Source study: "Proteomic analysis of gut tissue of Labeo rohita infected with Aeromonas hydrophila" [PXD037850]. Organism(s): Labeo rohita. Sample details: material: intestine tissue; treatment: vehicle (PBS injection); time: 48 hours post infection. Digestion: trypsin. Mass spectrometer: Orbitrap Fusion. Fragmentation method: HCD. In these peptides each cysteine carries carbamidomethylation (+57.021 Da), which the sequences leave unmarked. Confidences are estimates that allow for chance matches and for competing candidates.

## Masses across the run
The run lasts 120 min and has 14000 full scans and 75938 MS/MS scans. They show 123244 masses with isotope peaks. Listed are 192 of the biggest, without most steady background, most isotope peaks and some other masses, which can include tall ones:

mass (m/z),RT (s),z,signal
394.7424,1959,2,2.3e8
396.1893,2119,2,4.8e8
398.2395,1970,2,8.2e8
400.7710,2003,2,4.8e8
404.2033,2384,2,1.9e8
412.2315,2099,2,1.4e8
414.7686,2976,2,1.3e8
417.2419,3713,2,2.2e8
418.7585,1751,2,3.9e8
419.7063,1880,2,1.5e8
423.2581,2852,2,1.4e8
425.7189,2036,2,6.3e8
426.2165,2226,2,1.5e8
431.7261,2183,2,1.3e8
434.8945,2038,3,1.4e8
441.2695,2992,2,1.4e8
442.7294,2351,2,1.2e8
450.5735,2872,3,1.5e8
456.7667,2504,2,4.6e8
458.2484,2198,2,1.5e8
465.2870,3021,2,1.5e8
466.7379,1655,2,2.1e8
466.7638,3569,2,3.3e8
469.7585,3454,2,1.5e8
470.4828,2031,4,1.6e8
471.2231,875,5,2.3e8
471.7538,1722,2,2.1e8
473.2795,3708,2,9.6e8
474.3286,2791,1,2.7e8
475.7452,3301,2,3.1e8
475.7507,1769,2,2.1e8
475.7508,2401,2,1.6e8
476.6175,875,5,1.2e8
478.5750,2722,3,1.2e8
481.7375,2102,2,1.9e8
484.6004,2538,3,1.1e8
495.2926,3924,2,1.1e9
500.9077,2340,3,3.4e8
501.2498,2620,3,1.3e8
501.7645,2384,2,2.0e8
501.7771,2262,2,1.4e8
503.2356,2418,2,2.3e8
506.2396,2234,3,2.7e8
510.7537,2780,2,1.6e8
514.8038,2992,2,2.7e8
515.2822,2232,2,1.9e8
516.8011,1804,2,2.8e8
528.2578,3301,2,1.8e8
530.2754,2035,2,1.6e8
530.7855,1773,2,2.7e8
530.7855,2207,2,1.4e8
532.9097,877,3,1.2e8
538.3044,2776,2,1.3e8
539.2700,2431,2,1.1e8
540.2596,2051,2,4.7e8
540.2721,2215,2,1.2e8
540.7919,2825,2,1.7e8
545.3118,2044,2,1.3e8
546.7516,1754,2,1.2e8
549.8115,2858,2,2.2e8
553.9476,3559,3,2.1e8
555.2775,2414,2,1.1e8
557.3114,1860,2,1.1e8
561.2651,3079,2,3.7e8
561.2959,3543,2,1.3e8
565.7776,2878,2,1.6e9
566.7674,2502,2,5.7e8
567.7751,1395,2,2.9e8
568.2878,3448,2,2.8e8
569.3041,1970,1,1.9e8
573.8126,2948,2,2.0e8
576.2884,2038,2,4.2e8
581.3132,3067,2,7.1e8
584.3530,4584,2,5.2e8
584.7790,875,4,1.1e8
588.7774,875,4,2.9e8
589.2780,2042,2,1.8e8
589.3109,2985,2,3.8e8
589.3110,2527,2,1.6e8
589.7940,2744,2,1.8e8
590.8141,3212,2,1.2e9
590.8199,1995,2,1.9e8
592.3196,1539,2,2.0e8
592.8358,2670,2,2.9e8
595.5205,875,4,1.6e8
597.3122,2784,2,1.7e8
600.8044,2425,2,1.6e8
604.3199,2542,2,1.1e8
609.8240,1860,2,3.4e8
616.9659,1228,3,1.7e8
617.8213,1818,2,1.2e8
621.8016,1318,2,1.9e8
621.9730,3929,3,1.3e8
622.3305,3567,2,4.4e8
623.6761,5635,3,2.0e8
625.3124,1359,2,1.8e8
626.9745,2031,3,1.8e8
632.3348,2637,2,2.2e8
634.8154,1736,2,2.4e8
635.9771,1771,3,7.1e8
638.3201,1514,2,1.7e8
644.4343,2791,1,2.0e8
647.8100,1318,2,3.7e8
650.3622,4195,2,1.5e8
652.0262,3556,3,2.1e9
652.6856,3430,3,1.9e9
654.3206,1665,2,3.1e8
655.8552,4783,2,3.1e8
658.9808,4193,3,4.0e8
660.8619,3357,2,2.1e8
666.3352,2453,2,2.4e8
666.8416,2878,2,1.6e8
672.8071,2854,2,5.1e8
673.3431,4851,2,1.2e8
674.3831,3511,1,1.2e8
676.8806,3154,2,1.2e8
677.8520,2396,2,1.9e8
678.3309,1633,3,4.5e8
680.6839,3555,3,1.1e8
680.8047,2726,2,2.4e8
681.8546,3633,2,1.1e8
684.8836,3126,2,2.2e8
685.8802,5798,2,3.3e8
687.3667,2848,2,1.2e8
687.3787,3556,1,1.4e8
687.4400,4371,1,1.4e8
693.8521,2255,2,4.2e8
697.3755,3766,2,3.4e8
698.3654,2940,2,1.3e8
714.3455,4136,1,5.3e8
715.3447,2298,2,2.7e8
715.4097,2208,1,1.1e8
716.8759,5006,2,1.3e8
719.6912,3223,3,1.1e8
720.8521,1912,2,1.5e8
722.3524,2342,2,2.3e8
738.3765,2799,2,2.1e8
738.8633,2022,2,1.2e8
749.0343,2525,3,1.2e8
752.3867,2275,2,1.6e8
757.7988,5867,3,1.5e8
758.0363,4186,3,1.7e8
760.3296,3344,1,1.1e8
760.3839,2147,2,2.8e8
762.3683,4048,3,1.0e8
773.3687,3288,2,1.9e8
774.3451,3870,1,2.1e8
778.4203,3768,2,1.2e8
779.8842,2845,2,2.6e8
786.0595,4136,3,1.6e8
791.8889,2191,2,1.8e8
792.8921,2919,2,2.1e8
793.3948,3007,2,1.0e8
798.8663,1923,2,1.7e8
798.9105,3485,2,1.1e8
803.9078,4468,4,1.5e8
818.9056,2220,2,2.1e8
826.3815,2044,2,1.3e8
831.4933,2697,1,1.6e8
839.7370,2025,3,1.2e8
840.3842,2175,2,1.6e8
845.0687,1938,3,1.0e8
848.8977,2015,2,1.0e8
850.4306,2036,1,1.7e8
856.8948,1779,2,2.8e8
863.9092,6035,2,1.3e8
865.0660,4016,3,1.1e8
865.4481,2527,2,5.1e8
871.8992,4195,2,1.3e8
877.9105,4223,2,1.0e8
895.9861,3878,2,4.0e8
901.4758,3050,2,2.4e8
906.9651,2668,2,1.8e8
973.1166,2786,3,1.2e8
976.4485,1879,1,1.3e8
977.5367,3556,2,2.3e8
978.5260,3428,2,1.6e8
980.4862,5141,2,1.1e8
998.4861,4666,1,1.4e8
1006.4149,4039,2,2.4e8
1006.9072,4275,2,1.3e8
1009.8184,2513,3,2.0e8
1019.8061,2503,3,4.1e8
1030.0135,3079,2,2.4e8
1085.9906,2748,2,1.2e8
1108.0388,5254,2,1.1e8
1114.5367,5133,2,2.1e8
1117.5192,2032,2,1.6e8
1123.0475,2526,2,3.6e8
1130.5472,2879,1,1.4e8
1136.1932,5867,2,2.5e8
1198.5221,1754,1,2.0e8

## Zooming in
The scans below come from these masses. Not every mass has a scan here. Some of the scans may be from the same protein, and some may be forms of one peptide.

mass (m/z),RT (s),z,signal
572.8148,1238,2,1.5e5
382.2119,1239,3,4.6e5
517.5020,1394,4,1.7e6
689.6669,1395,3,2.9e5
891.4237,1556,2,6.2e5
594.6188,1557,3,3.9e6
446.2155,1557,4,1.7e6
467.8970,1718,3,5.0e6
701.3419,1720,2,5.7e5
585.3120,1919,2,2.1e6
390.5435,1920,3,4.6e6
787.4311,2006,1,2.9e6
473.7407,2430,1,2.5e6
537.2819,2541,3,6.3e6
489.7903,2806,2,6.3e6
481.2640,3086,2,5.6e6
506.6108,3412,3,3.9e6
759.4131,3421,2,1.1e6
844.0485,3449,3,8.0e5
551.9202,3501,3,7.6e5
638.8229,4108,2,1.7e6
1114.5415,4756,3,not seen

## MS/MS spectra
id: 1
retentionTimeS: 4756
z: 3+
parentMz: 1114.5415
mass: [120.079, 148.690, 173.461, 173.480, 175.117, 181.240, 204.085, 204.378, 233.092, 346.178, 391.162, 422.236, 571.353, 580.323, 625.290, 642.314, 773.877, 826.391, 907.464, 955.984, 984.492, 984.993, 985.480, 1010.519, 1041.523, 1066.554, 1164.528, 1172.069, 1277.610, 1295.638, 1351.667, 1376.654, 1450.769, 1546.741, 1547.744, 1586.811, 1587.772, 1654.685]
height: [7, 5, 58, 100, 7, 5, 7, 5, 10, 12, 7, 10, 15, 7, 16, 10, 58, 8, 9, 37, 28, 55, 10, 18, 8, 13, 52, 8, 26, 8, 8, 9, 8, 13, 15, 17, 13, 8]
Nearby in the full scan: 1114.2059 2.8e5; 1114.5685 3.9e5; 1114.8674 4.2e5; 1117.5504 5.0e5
Rank 1: EFQSFTEQDFIGPPGLPGPQGEEGSKGPPGPR picked at isotope +2 (high)
Fragment ions:
| m/z | ion |
|---|---|
| 120.079 | imm. F |
| 175.117 | y1 |
| 422.236 | int. PGLPG |
| 580.323 | y6 |
| 773.877 | y16 2+ |
| 907.464 | y19 2+ |
| 955.984 | y20 2+ |
| 984.492 | y21 2+ |
| 984.993 | y21 2+ iso1 |
| 1172.069 | y24 2+ |
| 1277.610 | y13-H2O |
| 1295.638 | y13 |
| 1546.741 | y16 |
| 1547.744 | y16 iso1 |

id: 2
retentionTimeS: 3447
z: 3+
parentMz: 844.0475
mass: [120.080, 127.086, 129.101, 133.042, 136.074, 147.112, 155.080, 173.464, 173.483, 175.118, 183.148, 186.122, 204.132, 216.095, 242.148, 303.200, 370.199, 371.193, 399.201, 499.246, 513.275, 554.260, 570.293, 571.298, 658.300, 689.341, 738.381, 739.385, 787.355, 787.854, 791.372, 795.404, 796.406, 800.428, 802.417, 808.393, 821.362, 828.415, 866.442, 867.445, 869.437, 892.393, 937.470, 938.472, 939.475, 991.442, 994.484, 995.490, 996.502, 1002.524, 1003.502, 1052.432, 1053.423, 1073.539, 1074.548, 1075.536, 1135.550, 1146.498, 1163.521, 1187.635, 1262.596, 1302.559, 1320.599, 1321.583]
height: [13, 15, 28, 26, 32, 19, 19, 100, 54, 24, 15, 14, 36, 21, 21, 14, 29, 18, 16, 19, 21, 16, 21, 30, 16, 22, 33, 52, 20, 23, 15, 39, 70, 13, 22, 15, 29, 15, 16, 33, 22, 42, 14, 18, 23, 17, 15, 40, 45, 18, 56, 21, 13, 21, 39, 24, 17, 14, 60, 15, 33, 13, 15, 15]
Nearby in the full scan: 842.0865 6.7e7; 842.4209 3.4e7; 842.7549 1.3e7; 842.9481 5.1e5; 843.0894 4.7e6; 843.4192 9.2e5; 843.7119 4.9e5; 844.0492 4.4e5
Rank 1: KVDADEYACSQVCSNLQEEVGK picked at isotope +1 (very high)
Fragment ions:
| m/z | ion |
|---|---|
| 129.101 | y1-H2O |
| 133.042 | imm. C(cam) |
| 136.074 | imm. Y |
| 147.112 | y1 |
| 186.122 | y2-H2O |
| 204.132 | y2 |
| 303.200 | y3 |
| 371.193 | int. LQE |
| 658.300 | b6 |
| 689.341 | y6 |
| 802.417 | y7 |
| 821.362 | b7 |
| 892.393 | b8 |
| 1003.502 | y9 |
| 1052.432 | b9 |
| 1146.498 | y10-NH3 |
| 1163.521 | y10 |
| 1262.596 | y11 |

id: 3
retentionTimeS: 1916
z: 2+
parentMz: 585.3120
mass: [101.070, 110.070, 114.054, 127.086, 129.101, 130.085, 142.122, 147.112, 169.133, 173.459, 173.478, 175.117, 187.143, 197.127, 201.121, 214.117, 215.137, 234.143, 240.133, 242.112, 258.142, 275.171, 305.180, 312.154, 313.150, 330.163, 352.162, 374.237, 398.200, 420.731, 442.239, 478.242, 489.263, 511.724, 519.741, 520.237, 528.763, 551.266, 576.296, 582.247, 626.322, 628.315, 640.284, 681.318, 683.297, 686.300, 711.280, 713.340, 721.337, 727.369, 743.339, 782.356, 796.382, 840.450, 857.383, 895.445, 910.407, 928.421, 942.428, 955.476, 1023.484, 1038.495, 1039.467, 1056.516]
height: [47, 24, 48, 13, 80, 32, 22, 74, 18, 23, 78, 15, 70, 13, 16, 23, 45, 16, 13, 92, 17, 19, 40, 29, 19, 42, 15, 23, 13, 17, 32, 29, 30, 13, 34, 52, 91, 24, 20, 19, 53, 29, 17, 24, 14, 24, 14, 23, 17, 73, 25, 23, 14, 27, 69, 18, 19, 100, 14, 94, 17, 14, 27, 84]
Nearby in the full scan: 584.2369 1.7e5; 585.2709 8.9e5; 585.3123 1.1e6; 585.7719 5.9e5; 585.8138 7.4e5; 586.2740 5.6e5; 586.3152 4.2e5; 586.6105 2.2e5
Rank 1: ITDLTHDVQK (very high)
Fragment ions:
| m/z | ion |
|---|---|
| 101.070 | imm. Q |
| 110.070 | imm. H |
| 129.101 | y1-H2O |
| 130.085 | y1-NH3 |
| 147.112 | y1 |
| 187.143 | a2 |
| 197.127 | b2-H2O |
| 215.137 | b2 |
| 258.142 | y2-NH3 |
| 275.171 | y2 |
| 312.154 | b3-H2O |
| 330.163 | b3 |
| 374.237 | y3 |
| 420.731 | y7 2+ |
| 478.242 | y8 2+ |
| 489.263 | y4 |
| 528.763 | y9 2+ |
| 626.322 | y5 |
| 727.369 | y6 |
| 796.382 | b7 |
| 840.450 | y7 |
| 895.445 | b8 |
| 955.476 | y8 |
| 1056.516 | y9 |

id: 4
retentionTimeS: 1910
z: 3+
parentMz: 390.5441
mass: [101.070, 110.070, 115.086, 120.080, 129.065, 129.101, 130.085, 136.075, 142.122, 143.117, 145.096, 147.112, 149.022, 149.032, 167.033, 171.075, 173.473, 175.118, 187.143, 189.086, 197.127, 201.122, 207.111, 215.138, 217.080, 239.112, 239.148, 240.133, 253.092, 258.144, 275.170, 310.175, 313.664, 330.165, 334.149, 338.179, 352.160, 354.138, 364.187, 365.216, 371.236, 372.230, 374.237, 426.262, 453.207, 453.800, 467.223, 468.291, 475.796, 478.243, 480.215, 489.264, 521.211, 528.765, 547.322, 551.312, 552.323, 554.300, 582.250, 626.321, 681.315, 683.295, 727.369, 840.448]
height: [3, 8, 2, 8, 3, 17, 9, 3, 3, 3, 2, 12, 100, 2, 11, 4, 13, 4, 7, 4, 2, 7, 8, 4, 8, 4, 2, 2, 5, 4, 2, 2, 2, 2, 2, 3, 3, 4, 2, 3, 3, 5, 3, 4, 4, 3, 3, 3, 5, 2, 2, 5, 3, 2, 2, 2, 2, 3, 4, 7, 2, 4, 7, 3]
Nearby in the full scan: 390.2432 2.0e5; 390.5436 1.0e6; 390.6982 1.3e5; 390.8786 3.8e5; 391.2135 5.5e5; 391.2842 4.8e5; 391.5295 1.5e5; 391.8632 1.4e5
Same neutral mass as scan 3, in a different charge state and at about the same time. The peaks in common include scan 3's y2, y3, y4, y5, y6, y7, y8 2+ and y9 2+.
Rank 1: ITDLTHDVQK (very high)
Fragment ions:
| m/z | ion |
|---|---|
| 101.070 | imm. Q |
| 110.070 | imm. H |
| 129.101 | y1-H2O |
| 130.085 | y1-NH3 |
| 147.112 | y1 |
| 187.143 | a2 |
| 197.127 | b2-H2O |
| 215.138 | b2 |
| 258.144 | y2-NH3 |
| 275.170 | y2 |
| 313.664 | y5 2+ |
| 330.165 | b3 |
| 352.160 | int. HDV |
| 354.138 | int. THD |
| 364.187 | y6 2+ |
| 374.237 | y3 |
| 453.207 | int. THDV |
| 467.223 | int. DLTH |
| 478.243 | y8 2+ |
| 480.215 | int. HDVQ |
| 489.264 | y4 |
| 528.765 | y9 2+ |
| 626.321 | y5 |
| 727.369 | y6 |
| 840.448 | y7 |

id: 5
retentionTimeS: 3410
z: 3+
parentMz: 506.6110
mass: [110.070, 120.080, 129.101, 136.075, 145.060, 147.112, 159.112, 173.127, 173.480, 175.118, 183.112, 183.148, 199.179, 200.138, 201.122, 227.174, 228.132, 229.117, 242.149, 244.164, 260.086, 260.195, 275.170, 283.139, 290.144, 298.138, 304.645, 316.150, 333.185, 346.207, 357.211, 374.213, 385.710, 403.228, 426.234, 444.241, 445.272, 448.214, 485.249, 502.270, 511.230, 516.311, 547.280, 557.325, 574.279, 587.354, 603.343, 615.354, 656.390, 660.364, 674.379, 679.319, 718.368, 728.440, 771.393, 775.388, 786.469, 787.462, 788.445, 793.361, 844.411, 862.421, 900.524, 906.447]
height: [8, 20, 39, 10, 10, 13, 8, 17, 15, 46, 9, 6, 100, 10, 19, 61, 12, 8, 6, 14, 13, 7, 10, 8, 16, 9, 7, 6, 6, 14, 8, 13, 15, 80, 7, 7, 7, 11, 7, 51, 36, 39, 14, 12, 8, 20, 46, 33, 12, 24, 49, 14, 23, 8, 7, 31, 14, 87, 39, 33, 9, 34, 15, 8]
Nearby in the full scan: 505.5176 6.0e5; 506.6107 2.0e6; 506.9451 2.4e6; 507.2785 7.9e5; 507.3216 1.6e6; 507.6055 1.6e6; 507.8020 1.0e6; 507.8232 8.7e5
Rank 1: LKDLSVSGDSLLDR (very high)
Fragment ions:
| m/z | ion |
|---|---|
| 175.118 | y1 |
| 260.086 | int. SGD |
| 290.144 | y2 |
| 298.138 | int. DLS-H2O |
| 316.150 | int. DLS |
| 357.211 | b3 |
| 403.228 | y3 |
| 444.241 | int. KDLS |
| 516.311 | y4 |
| 557.325 | b5 |
| 603.343 | y5 |
| 656.390 | b6 |
| 718.368 | y6 |
| 775.388 | y7 |
| 844.411 | y8-H2O |
| 862.421 | y8 |
Probable second peptide in the scan: LLLSAAVAAGK (2+, m/z 507.32): y1 147.112, b2 227.174, y3 275.170, y4 346.207, y5 445.272, y8 674.379, y9 787.462

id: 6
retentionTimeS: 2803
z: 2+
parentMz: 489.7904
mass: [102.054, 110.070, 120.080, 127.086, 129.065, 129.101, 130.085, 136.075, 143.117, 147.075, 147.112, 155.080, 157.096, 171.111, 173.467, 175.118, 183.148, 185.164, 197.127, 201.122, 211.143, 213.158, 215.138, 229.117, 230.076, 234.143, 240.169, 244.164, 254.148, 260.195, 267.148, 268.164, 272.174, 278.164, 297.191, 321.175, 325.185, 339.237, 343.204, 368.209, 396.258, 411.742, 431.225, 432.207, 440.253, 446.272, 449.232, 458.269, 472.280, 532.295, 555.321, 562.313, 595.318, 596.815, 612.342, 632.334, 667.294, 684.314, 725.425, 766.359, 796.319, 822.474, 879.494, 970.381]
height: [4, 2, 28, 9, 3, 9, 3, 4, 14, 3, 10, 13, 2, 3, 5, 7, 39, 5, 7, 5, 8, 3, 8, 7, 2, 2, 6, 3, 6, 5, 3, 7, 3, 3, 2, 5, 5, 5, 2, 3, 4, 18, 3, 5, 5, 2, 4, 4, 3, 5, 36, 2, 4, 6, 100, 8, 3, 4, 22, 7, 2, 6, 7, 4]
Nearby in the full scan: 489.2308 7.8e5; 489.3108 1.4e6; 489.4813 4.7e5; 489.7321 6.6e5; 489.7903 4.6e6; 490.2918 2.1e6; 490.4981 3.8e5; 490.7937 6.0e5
Rank 1: VGPIGPP[Oxidation]GLR (moderate)
Fragment ions:
| m/z | ion |
|---|---|
| 127.086 | int. GP-CO |
| 129.101 | a2 |
| 143.117 | int. IG-CO |
| 155.080 | int. GP |
| 157.096 | b2 |
| 171.111 | int. IG |
| 175.118 | y1 |
| 183.148 | int. PI-CO |
| 211.143 | int. PI |
| 254.148 | b3 |
| 268.164 | int. GPI |
| 278.164 | y5 2+ |
| 325.185 | int. GPIG |
| 411.742 | y8 2+ |
| 440.253 | y9 2+ |
| 458.269 | y4 |
| 555.321 | y5 |
| 595.318 | y6-NH3 |
| 612.342 | y6 |
| 725.425 | y7 |
| 822.474 | y8 |
| 879.494 | y9 |

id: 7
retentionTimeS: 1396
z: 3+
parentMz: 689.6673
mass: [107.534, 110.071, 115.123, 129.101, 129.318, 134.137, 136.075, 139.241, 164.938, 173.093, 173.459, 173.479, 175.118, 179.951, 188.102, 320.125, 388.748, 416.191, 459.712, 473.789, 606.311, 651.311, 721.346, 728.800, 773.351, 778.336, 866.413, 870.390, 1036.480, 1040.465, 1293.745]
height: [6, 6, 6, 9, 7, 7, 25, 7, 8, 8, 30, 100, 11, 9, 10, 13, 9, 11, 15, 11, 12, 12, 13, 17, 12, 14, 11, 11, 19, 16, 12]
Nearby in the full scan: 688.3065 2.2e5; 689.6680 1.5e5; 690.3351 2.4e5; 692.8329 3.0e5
Rank 1: NTIHGHGNSISDLDSSKER (high)
Fragment ions:
| m/z | ion |
|---|---|
| 110.071 | imm. H |
| 175.118 | y1 |
| 188.102 | a2 |
| 416.191 | b8 2+ |
| 459.712 | b9 2+ |
| 606.311 | y5 |
| 721.346 | y6 |
| 1036.480 | y9 |

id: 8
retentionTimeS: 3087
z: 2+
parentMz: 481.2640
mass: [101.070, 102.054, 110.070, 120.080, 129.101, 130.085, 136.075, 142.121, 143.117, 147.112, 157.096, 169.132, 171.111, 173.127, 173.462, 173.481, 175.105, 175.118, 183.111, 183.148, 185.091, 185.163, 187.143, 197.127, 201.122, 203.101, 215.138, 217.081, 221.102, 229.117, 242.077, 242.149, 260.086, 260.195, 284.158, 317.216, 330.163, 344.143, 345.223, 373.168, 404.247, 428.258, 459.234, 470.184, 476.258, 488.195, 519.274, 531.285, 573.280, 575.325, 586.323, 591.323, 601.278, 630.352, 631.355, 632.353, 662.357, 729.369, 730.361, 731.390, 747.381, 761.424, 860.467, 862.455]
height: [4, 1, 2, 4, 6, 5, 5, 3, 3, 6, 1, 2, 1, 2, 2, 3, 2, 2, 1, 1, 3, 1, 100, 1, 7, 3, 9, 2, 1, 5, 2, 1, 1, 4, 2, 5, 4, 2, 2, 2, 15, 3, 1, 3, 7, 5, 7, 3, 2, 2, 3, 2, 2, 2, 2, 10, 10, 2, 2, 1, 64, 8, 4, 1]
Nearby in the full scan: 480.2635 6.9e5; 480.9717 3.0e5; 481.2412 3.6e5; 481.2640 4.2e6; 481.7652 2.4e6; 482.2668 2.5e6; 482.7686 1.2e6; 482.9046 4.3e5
Rank 1: TIDLDSGLK (very high)
Fragment ions:
| m/z | ion |
|---|---|
| 129.101 | y1-H2O |
| 130.085 | y1-NH3 |
| 143.117 | int. GL-CO |
| 147.112 | y1 |
| 171.111 | int. GL |
| 187.143 | a2 |
| 197.127 | b2-H2O |
| 201.122 | int. ID-CO |
| 215.138 | b2 |
| 229.117 | int. ID |
| 242.077 | int. DSG-H2O |
| 260.086 | int. DSG |
| 260.195 | y2 |
| 317.216 | y3 |
| 330.163 | b3 |
| 344.143 | int. DLD |
| 373.168 | int. LDSG |
| 404.247 | y4 |
| 519.274 | y5 |
| 632.353 | y6 |
| 729.369 | y7-H2O |
| 730.361 | y7-NH3 |
| 747.381 | y7 |
| 860.467 | y8 |

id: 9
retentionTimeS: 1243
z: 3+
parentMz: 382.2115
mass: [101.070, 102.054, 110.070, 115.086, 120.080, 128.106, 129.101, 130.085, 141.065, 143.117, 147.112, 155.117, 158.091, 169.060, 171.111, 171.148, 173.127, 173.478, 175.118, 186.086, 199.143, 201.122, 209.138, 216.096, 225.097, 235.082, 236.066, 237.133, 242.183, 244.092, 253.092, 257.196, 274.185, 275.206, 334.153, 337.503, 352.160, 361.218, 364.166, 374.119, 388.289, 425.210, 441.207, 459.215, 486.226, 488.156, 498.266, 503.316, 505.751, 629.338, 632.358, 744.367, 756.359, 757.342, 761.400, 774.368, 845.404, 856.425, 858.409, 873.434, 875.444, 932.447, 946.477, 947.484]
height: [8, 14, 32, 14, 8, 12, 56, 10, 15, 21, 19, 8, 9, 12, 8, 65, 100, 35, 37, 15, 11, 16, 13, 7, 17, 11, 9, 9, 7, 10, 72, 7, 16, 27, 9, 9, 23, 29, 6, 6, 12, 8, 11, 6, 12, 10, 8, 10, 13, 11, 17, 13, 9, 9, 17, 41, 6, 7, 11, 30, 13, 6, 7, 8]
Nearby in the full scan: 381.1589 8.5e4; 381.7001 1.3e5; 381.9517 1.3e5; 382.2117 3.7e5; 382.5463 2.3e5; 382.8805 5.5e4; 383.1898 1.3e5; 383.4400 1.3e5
Rank 1: VVANEEDIKK (very high)
Fragment ions:
| m/z | ion |
|---|---|
| 102.054 | imm. E |
| 129.101 | y1-H2O |
| 130.085 | y1-NH3 |
| 147.112 | y1 |
| 171.148 | a2 |
| 199.143 | b2 |
| 242.183 | a3 |
| 257.196 | y2-H2O |
| 275.206 | y2 |
| 374.119 | int. EED |
| 388.289 | y3 |
| 488.156 | int. NEED |
| 503.316 | y4 |
| 632.358 | y5 |
| 744.367 | y6-NH3 |
| 761.400 | y6 |
| 858.409 | y7-NH3 |
| 875.444 | y7 |
| 946.477 | y8 |
| 947.484 | y8 iso1 |

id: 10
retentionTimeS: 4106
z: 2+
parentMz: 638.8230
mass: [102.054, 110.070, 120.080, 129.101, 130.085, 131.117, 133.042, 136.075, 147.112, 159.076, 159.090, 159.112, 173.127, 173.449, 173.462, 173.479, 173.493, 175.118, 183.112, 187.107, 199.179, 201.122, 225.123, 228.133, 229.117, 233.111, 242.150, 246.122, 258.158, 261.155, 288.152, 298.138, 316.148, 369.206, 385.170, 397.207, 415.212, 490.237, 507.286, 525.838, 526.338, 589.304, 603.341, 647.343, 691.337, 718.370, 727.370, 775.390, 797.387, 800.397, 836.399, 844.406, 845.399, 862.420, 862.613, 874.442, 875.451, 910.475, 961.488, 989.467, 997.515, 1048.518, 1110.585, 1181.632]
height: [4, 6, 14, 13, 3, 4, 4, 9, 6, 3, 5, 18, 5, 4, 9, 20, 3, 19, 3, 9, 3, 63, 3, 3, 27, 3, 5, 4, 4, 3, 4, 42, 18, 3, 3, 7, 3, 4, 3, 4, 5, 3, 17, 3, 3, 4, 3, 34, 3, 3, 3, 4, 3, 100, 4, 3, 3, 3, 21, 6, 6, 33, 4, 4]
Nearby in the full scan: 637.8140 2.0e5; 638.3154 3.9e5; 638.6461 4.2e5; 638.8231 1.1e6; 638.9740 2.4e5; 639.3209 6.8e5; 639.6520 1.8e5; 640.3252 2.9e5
Compared with scan 5, the neutral mass is about 241.18 Da lighter. Recurring here: scan 5's y1, y5, y6, y7 and y8. Shifted by that mass: scan 5's b5 to 316.148 (b3 here), b6 to 415.212 (b4 here).
Rank 1: DLSVSGDSLLDR (very high)
Fragment ions:
| m/z | ion |
|---|---|
| 159.112 | int. SV-CO |
| 175.118 | y1 |
| 187.107 | int. SV |
| 201.122 | a2 |
| 229.117 | b2 |
| 288.152 | a3 |
| 298.138 | b3-H2O |
| 316.148 | b3 |
| 397.207 | b4-H2O |
| 415.212 | b4 |
| 603.341 | y5 |
| 718.370 | y6 |
| 775.390 | y7 |
| 844.406 | y8-H2O |
| 845.399 | y8-NH3 |
| 862.420 | y8 |
| 961.488 | y9 |
| 1048.518 | y10 |

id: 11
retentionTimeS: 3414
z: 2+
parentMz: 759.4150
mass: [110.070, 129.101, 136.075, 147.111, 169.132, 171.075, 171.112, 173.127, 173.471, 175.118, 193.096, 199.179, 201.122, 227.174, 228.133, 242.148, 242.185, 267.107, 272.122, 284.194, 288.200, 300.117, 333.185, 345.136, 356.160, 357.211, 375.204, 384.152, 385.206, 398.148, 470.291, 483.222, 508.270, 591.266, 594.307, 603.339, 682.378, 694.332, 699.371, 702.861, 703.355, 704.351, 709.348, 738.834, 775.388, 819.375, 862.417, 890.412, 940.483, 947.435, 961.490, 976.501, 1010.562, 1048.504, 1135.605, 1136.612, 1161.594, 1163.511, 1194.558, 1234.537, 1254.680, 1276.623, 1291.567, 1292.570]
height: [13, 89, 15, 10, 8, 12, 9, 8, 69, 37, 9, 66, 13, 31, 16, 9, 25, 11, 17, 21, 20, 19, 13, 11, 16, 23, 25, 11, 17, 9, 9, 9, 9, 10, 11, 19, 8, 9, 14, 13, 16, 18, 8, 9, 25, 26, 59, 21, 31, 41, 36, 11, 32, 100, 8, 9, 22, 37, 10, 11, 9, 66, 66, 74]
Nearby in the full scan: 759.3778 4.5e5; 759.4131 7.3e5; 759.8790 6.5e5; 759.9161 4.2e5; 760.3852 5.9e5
The same neutral mass as scan 5, in a different charge state and at about the same time. Shared peaks include that scan's b3, y1, y5, y7 and y8.
Rank 1: LKDLSVSGDSLLDR (very high)
Fragment ions:
| m/z | ion |
|---|---|
| 175.118 | y1 |
| 242.185 | b2 |
| 357.211 | b3 |
| 470.291 | b4 |
| 603.339 | y5 |
| 702.861 | y13 2+ |
| 775.388 | y7 |
| 862.417 | y8 |
| 961.490 | y9 |
| 1048.504 | y10 |
| 1161.594 | y11 |
| 1276.623 | y12 |
Probable second peptide in the scan: ILGADTGADLEETGR (2+, m/z 759.38): b2 227.174, b3 284.194, y3 333.185, y5 591.266, y6 704.351, y7 819.375, y8 890.412, y9 947.435, y11 1163.511, y12 1234.537, y13 1291.567

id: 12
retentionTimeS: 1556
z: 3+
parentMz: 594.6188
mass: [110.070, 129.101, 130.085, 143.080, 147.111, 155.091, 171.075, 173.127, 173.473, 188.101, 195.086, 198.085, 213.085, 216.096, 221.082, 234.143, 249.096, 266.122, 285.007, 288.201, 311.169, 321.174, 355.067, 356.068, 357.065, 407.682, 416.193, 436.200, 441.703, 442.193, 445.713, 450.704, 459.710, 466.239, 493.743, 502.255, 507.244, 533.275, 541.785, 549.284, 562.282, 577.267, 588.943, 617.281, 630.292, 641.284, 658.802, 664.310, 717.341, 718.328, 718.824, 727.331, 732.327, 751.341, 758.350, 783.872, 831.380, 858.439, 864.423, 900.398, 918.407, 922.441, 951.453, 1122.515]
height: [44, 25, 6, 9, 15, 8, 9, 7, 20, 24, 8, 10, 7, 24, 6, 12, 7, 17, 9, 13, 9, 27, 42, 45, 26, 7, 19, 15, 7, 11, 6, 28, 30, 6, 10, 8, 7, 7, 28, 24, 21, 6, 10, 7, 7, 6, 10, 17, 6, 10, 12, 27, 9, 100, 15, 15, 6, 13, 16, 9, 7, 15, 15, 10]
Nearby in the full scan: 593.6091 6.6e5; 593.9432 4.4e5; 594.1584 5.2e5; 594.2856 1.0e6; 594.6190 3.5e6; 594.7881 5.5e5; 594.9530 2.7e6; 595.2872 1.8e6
Relative to scan 7, the neutral mass is about 285.15 Da lighter. The peaks in common include scan 7's b8 2+ and b9 2+. Shifted by that mass: that scan's y5 to 321.174 (y3 here), y6 to 436.200 (y4 here), y9 to 751.341 (y7 here).
Rank 1: NTIHGHGNSISDLDSSK (very high)
Fragment ions:
| m/z | ion |
|---|---|
| 110.070 | imm. H |
| 129.101 | y1-H2O |
| 130.085 | y1-NH3 |
| 147.111 | y1 |
| 188.101 | a2 |
| 195.086 | int. HG |
| 198.085 | b2-H2O |
| 216.096 | b2 |
| 234.143 | y2 |
| 311.169 | b3-H2O |
| 321.174 | y3 |
| 407.682 | b8-NH3 2+ |
| 416.193 | b8 2+ |
| 436.200 | y4 |
| 450.704 | b9-H2O 2+ |
| 459.710 | b9 2+ |
| 466.239 | b4 |
| 507.244 | b10-H2O 2+ |
| 549.284 | y5 |
| 588.943 | p-NH3 3+ |
| 617.281 | b12 2+ |
| 630.292 | y12 2+ |
| 658.802 | y13 2+ |
| 664.310 | y6 |
| 717.341 | b7 |
| 718.328 | y14-H2O 2+ |
| 718.824 | y14-NH3 2+ |
| 727.331 | y14 2+ |
| 751.341 | y7 |
| 783.872 | y15 2+ |
| 831.380 | b8 |
| 864.423 | y8 |
| 900.398 | b9-H2O |
| 918.407 | b9 |
| 951.453 | y9 |
| 1122.515 | y11 |

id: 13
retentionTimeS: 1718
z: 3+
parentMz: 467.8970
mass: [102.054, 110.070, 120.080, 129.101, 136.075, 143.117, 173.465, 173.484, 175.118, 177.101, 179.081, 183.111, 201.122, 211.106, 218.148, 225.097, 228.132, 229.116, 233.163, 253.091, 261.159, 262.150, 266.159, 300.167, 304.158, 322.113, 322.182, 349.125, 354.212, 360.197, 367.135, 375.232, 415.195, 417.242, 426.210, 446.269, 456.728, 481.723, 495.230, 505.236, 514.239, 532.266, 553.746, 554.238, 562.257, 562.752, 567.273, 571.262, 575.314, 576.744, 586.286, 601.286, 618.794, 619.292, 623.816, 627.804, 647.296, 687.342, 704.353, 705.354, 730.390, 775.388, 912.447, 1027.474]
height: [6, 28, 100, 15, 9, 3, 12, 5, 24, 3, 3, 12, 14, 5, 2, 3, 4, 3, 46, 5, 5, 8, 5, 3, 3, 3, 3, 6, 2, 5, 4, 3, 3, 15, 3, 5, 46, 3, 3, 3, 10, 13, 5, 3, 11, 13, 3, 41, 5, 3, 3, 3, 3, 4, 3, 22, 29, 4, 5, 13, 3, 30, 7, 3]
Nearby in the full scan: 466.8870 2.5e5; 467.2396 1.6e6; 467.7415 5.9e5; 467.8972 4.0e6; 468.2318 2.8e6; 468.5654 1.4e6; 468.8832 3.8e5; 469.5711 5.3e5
Rank 1: FINDHKDDLER (very high)
Fragment ions:
| m/z | ion |
|---|---|
| 102.054 | imm. E |
| 110.070 | imm. H |
| 120.080 | imm. F |
| 175.118 | y1 |
| 201.122 | int. DL-CO |
| 225.097 | int. DH-CO |
| 228.132 | int. IN |
| 229.116 | int. DL |
| 233.163 | a2 |
| 253.091 | int. DH |
| 261.159 | b2 |
| 266.159 | int. HK |
| 304.158 | y2 |
| 367.135 | int. NDH |
| 417.242 | y3 |
| 456.728 | y7 2+ |
| 495.230 | int. NDHK |
| 505.236 | y8-H2O 2+ |
| 514.239 | y8 2+ |
| 532.266 | y4 |
| 562.257 | y9-H2O 2+ |
| 562.752 | y9-NH3 2+ |
| 571.262 | y9 2+ |
| 618.794 | y10-H2O 2+ |
| 619.292 | y10-NH3 2+ |
| 627.804 | y10 2+ |
| 647.296 | y5 |
| 775.388 | y6 |
| 912.447 | y7 |
| 1027.474 | y8 |

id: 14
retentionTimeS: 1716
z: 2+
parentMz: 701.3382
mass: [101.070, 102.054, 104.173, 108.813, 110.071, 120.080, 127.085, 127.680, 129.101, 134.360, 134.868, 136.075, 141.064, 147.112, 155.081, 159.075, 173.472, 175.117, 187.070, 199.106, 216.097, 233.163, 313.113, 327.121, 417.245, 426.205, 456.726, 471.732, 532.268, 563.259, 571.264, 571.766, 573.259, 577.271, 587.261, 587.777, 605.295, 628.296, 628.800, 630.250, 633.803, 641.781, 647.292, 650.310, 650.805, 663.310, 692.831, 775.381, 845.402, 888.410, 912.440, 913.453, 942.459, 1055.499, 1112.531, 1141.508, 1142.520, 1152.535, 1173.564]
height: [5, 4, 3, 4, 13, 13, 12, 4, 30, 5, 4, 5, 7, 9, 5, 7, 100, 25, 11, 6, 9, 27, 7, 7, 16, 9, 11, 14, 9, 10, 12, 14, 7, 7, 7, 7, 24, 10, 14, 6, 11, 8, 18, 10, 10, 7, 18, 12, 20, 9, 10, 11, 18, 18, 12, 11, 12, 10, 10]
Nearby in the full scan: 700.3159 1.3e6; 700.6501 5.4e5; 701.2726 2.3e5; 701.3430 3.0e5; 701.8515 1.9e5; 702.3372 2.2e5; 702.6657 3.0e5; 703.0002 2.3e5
The same neutral mass as scan 13, at another charge and at about the same time. Shared peaks include scan 13's y1, y3, y4, y5, y6, y7, y7 2+ and y9 2+.
Rank 1: FINDHKDDLER (high)
Fragment ions:
| m/z | ion |
|---|---|
| 102.054 | imm. E |
| 110.071 | imm. H |
| 120.080 | imm. F |
| 175.117 | y1 |
| 233.163 | a2 |
| 417.245 | y3 |
| 456.726 | y7 2+ |
| 532.268 | y4 |
| 571.264 | y9 2+ |
| 571.766 | y9 2+ iso1 |
| 647.292 | y5 |
| 692.831 | p-NH3 2+ |
| 775.381 | y6 |
| 912.440 | y7 |
| 1141.508 | y9 |
| 1142.520 | y9 iso1 |

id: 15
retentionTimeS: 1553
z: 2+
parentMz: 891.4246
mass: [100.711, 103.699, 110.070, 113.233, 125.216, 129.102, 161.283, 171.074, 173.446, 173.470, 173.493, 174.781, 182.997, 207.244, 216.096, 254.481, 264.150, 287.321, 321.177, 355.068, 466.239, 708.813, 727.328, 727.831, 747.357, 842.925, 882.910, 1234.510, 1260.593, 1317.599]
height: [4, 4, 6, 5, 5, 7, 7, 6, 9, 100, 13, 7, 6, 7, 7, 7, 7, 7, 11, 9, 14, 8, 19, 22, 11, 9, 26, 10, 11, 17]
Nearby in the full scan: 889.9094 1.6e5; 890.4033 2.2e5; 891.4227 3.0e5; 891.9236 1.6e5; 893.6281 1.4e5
Same neutral mass as scan 12, in a different charge state and at about the same time. Recurring here: that scan's b2, b4, y3 and y14 2+.
Rank 1: NTIHGHGNSISDLDSSK (high)
Fragment ions:
| m/z | ion |
|---|---|
| 110.070 | imm. H |
| 129.102 | y1-H2O |
| 216.096 | b2 |
| 321.177 | y3 |
| 466.239 | b4 |
| 727.328 | y14 2+ |
| 727.831 | y14 2+ iso1 |
| 882.910 | p-NH3 2+ |

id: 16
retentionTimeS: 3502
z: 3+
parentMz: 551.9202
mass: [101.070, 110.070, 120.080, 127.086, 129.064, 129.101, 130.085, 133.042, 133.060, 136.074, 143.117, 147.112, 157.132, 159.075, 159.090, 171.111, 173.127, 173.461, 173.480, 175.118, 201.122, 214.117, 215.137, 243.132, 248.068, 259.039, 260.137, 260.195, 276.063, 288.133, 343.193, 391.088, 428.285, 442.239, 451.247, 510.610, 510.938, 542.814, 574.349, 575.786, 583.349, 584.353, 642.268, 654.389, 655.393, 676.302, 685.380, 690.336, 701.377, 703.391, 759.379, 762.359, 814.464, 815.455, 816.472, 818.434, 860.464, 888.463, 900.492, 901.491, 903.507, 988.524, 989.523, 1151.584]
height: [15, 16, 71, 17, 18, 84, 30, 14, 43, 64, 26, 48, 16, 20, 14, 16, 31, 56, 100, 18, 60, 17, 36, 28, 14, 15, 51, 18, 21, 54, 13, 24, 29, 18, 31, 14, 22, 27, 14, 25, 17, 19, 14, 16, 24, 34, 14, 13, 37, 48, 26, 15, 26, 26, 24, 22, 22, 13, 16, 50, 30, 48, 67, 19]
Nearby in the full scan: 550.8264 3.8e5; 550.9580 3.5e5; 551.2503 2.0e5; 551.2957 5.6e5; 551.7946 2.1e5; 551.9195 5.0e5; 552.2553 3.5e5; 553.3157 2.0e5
Rank 1: DCDICSSIEGEIKK (very high)
Fragment ions:
| m/z | ion |
|---|---|
| 129.101 | y1-H2O |
| 130.085 | y1-NH3 |
| 133.042 | imm. C(cam) |
| 147.112 | y1 |
| 248.068 | a2 |
| 276.063 | b2 |
| 343.193 | y6-H2O 2+ |
| 391.088 | b3 |
| 574.349 | y5 |
| 575.786 | y10 2+ |
| 685.380 | y6-H2O |
| 703.391 | y6 |
| 816.472 | y7 |
| 903.507 | y8 |

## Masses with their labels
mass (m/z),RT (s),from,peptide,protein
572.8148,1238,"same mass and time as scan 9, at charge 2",VVANEEDIKK,EMILIN-1-like protein (A0A498LDT5)
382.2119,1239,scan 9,VVANEEDIKK,EMILIN-1-like protein (A0A498LDT5)
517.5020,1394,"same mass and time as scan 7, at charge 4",NTIHGHGNSISDLDSSKER,EMILIN-1-like protein (A0A498LDT5)
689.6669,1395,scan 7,NTIHGHGNSISDLDSSKER,EMILIN-1-like protein (A0A498LDT5)
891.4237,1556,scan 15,NTIHGHGNSISDLDSSK,EMILIN-1-like protein (A0A498LDT5)
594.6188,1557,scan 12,NTIHGHGNSISDLDSSK,EMILIN-1-like protein (A0A498LDT5)
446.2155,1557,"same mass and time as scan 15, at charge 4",NTIHGHGNSISDLDSSK,EMILIN-1-like protein (A0A498LDT5)
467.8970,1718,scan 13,FINDHKDDLER,EMILIN-1-like protein (A0A498LDT5)
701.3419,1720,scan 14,FINDHKDDLER,EMILIN-1-like protein (A0A498LDT5)
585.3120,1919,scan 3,ITDLTHDVQK,EMILIN-1-like protein (A0A498LDT5)
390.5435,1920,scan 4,ITDLTHDVQK,EMILIN-1-like protein (A0A498LDT5)
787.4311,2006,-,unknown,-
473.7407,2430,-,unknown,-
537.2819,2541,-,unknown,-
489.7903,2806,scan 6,VGPIGPP[Oxidation]GLR (uncertain),"EMILIN-1-like protein (A0A498LDT5), if the peptide is right"
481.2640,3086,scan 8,TIDLDSGLK,EMILIN-1-like protein (A0A498LDT5)
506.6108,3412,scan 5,LKDLSVSGDSLLDR,EMILIN-1-like protein (A0A498LDT5)
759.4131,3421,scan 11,LKDLSVSGDSLLDR,EMILIN-1-like protein (A0A498LDT5)
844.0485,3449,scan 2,KVDADEYACSQVCSNLQEEVGK picked at isotope +1,EMILIN-1-like protein (A0A498LDT5)
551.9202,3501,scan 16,DCDICSSIEGEIKK,EMILIN-1-like protein (A0A498LDT5)
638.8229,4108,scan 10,DLSVSGDSLLDR,EMILIN-1-like protein (A0A498LDT5)
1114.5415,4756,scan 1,EFQSFTEQDFIGPPGLPGPQGEEGSKGPPGPR picked at isotope +2,EMILIN-1-like protein (A0A498LDT5)

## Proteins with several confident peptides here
- Scans 1, 2, 3, 4, 5, 7, 8, 9, 10, 11, 12, 13, 14, 15 and 16: 11 peptides of EMILIN-1-like protein (ROHU_027317, A0A498LDT5). These scans cover residues 390-400, 405-413, 441-450, 455-478, 503-516, 538-559, 622-640 and 768-799 of its 972 residues. Scan 6 may belong here too.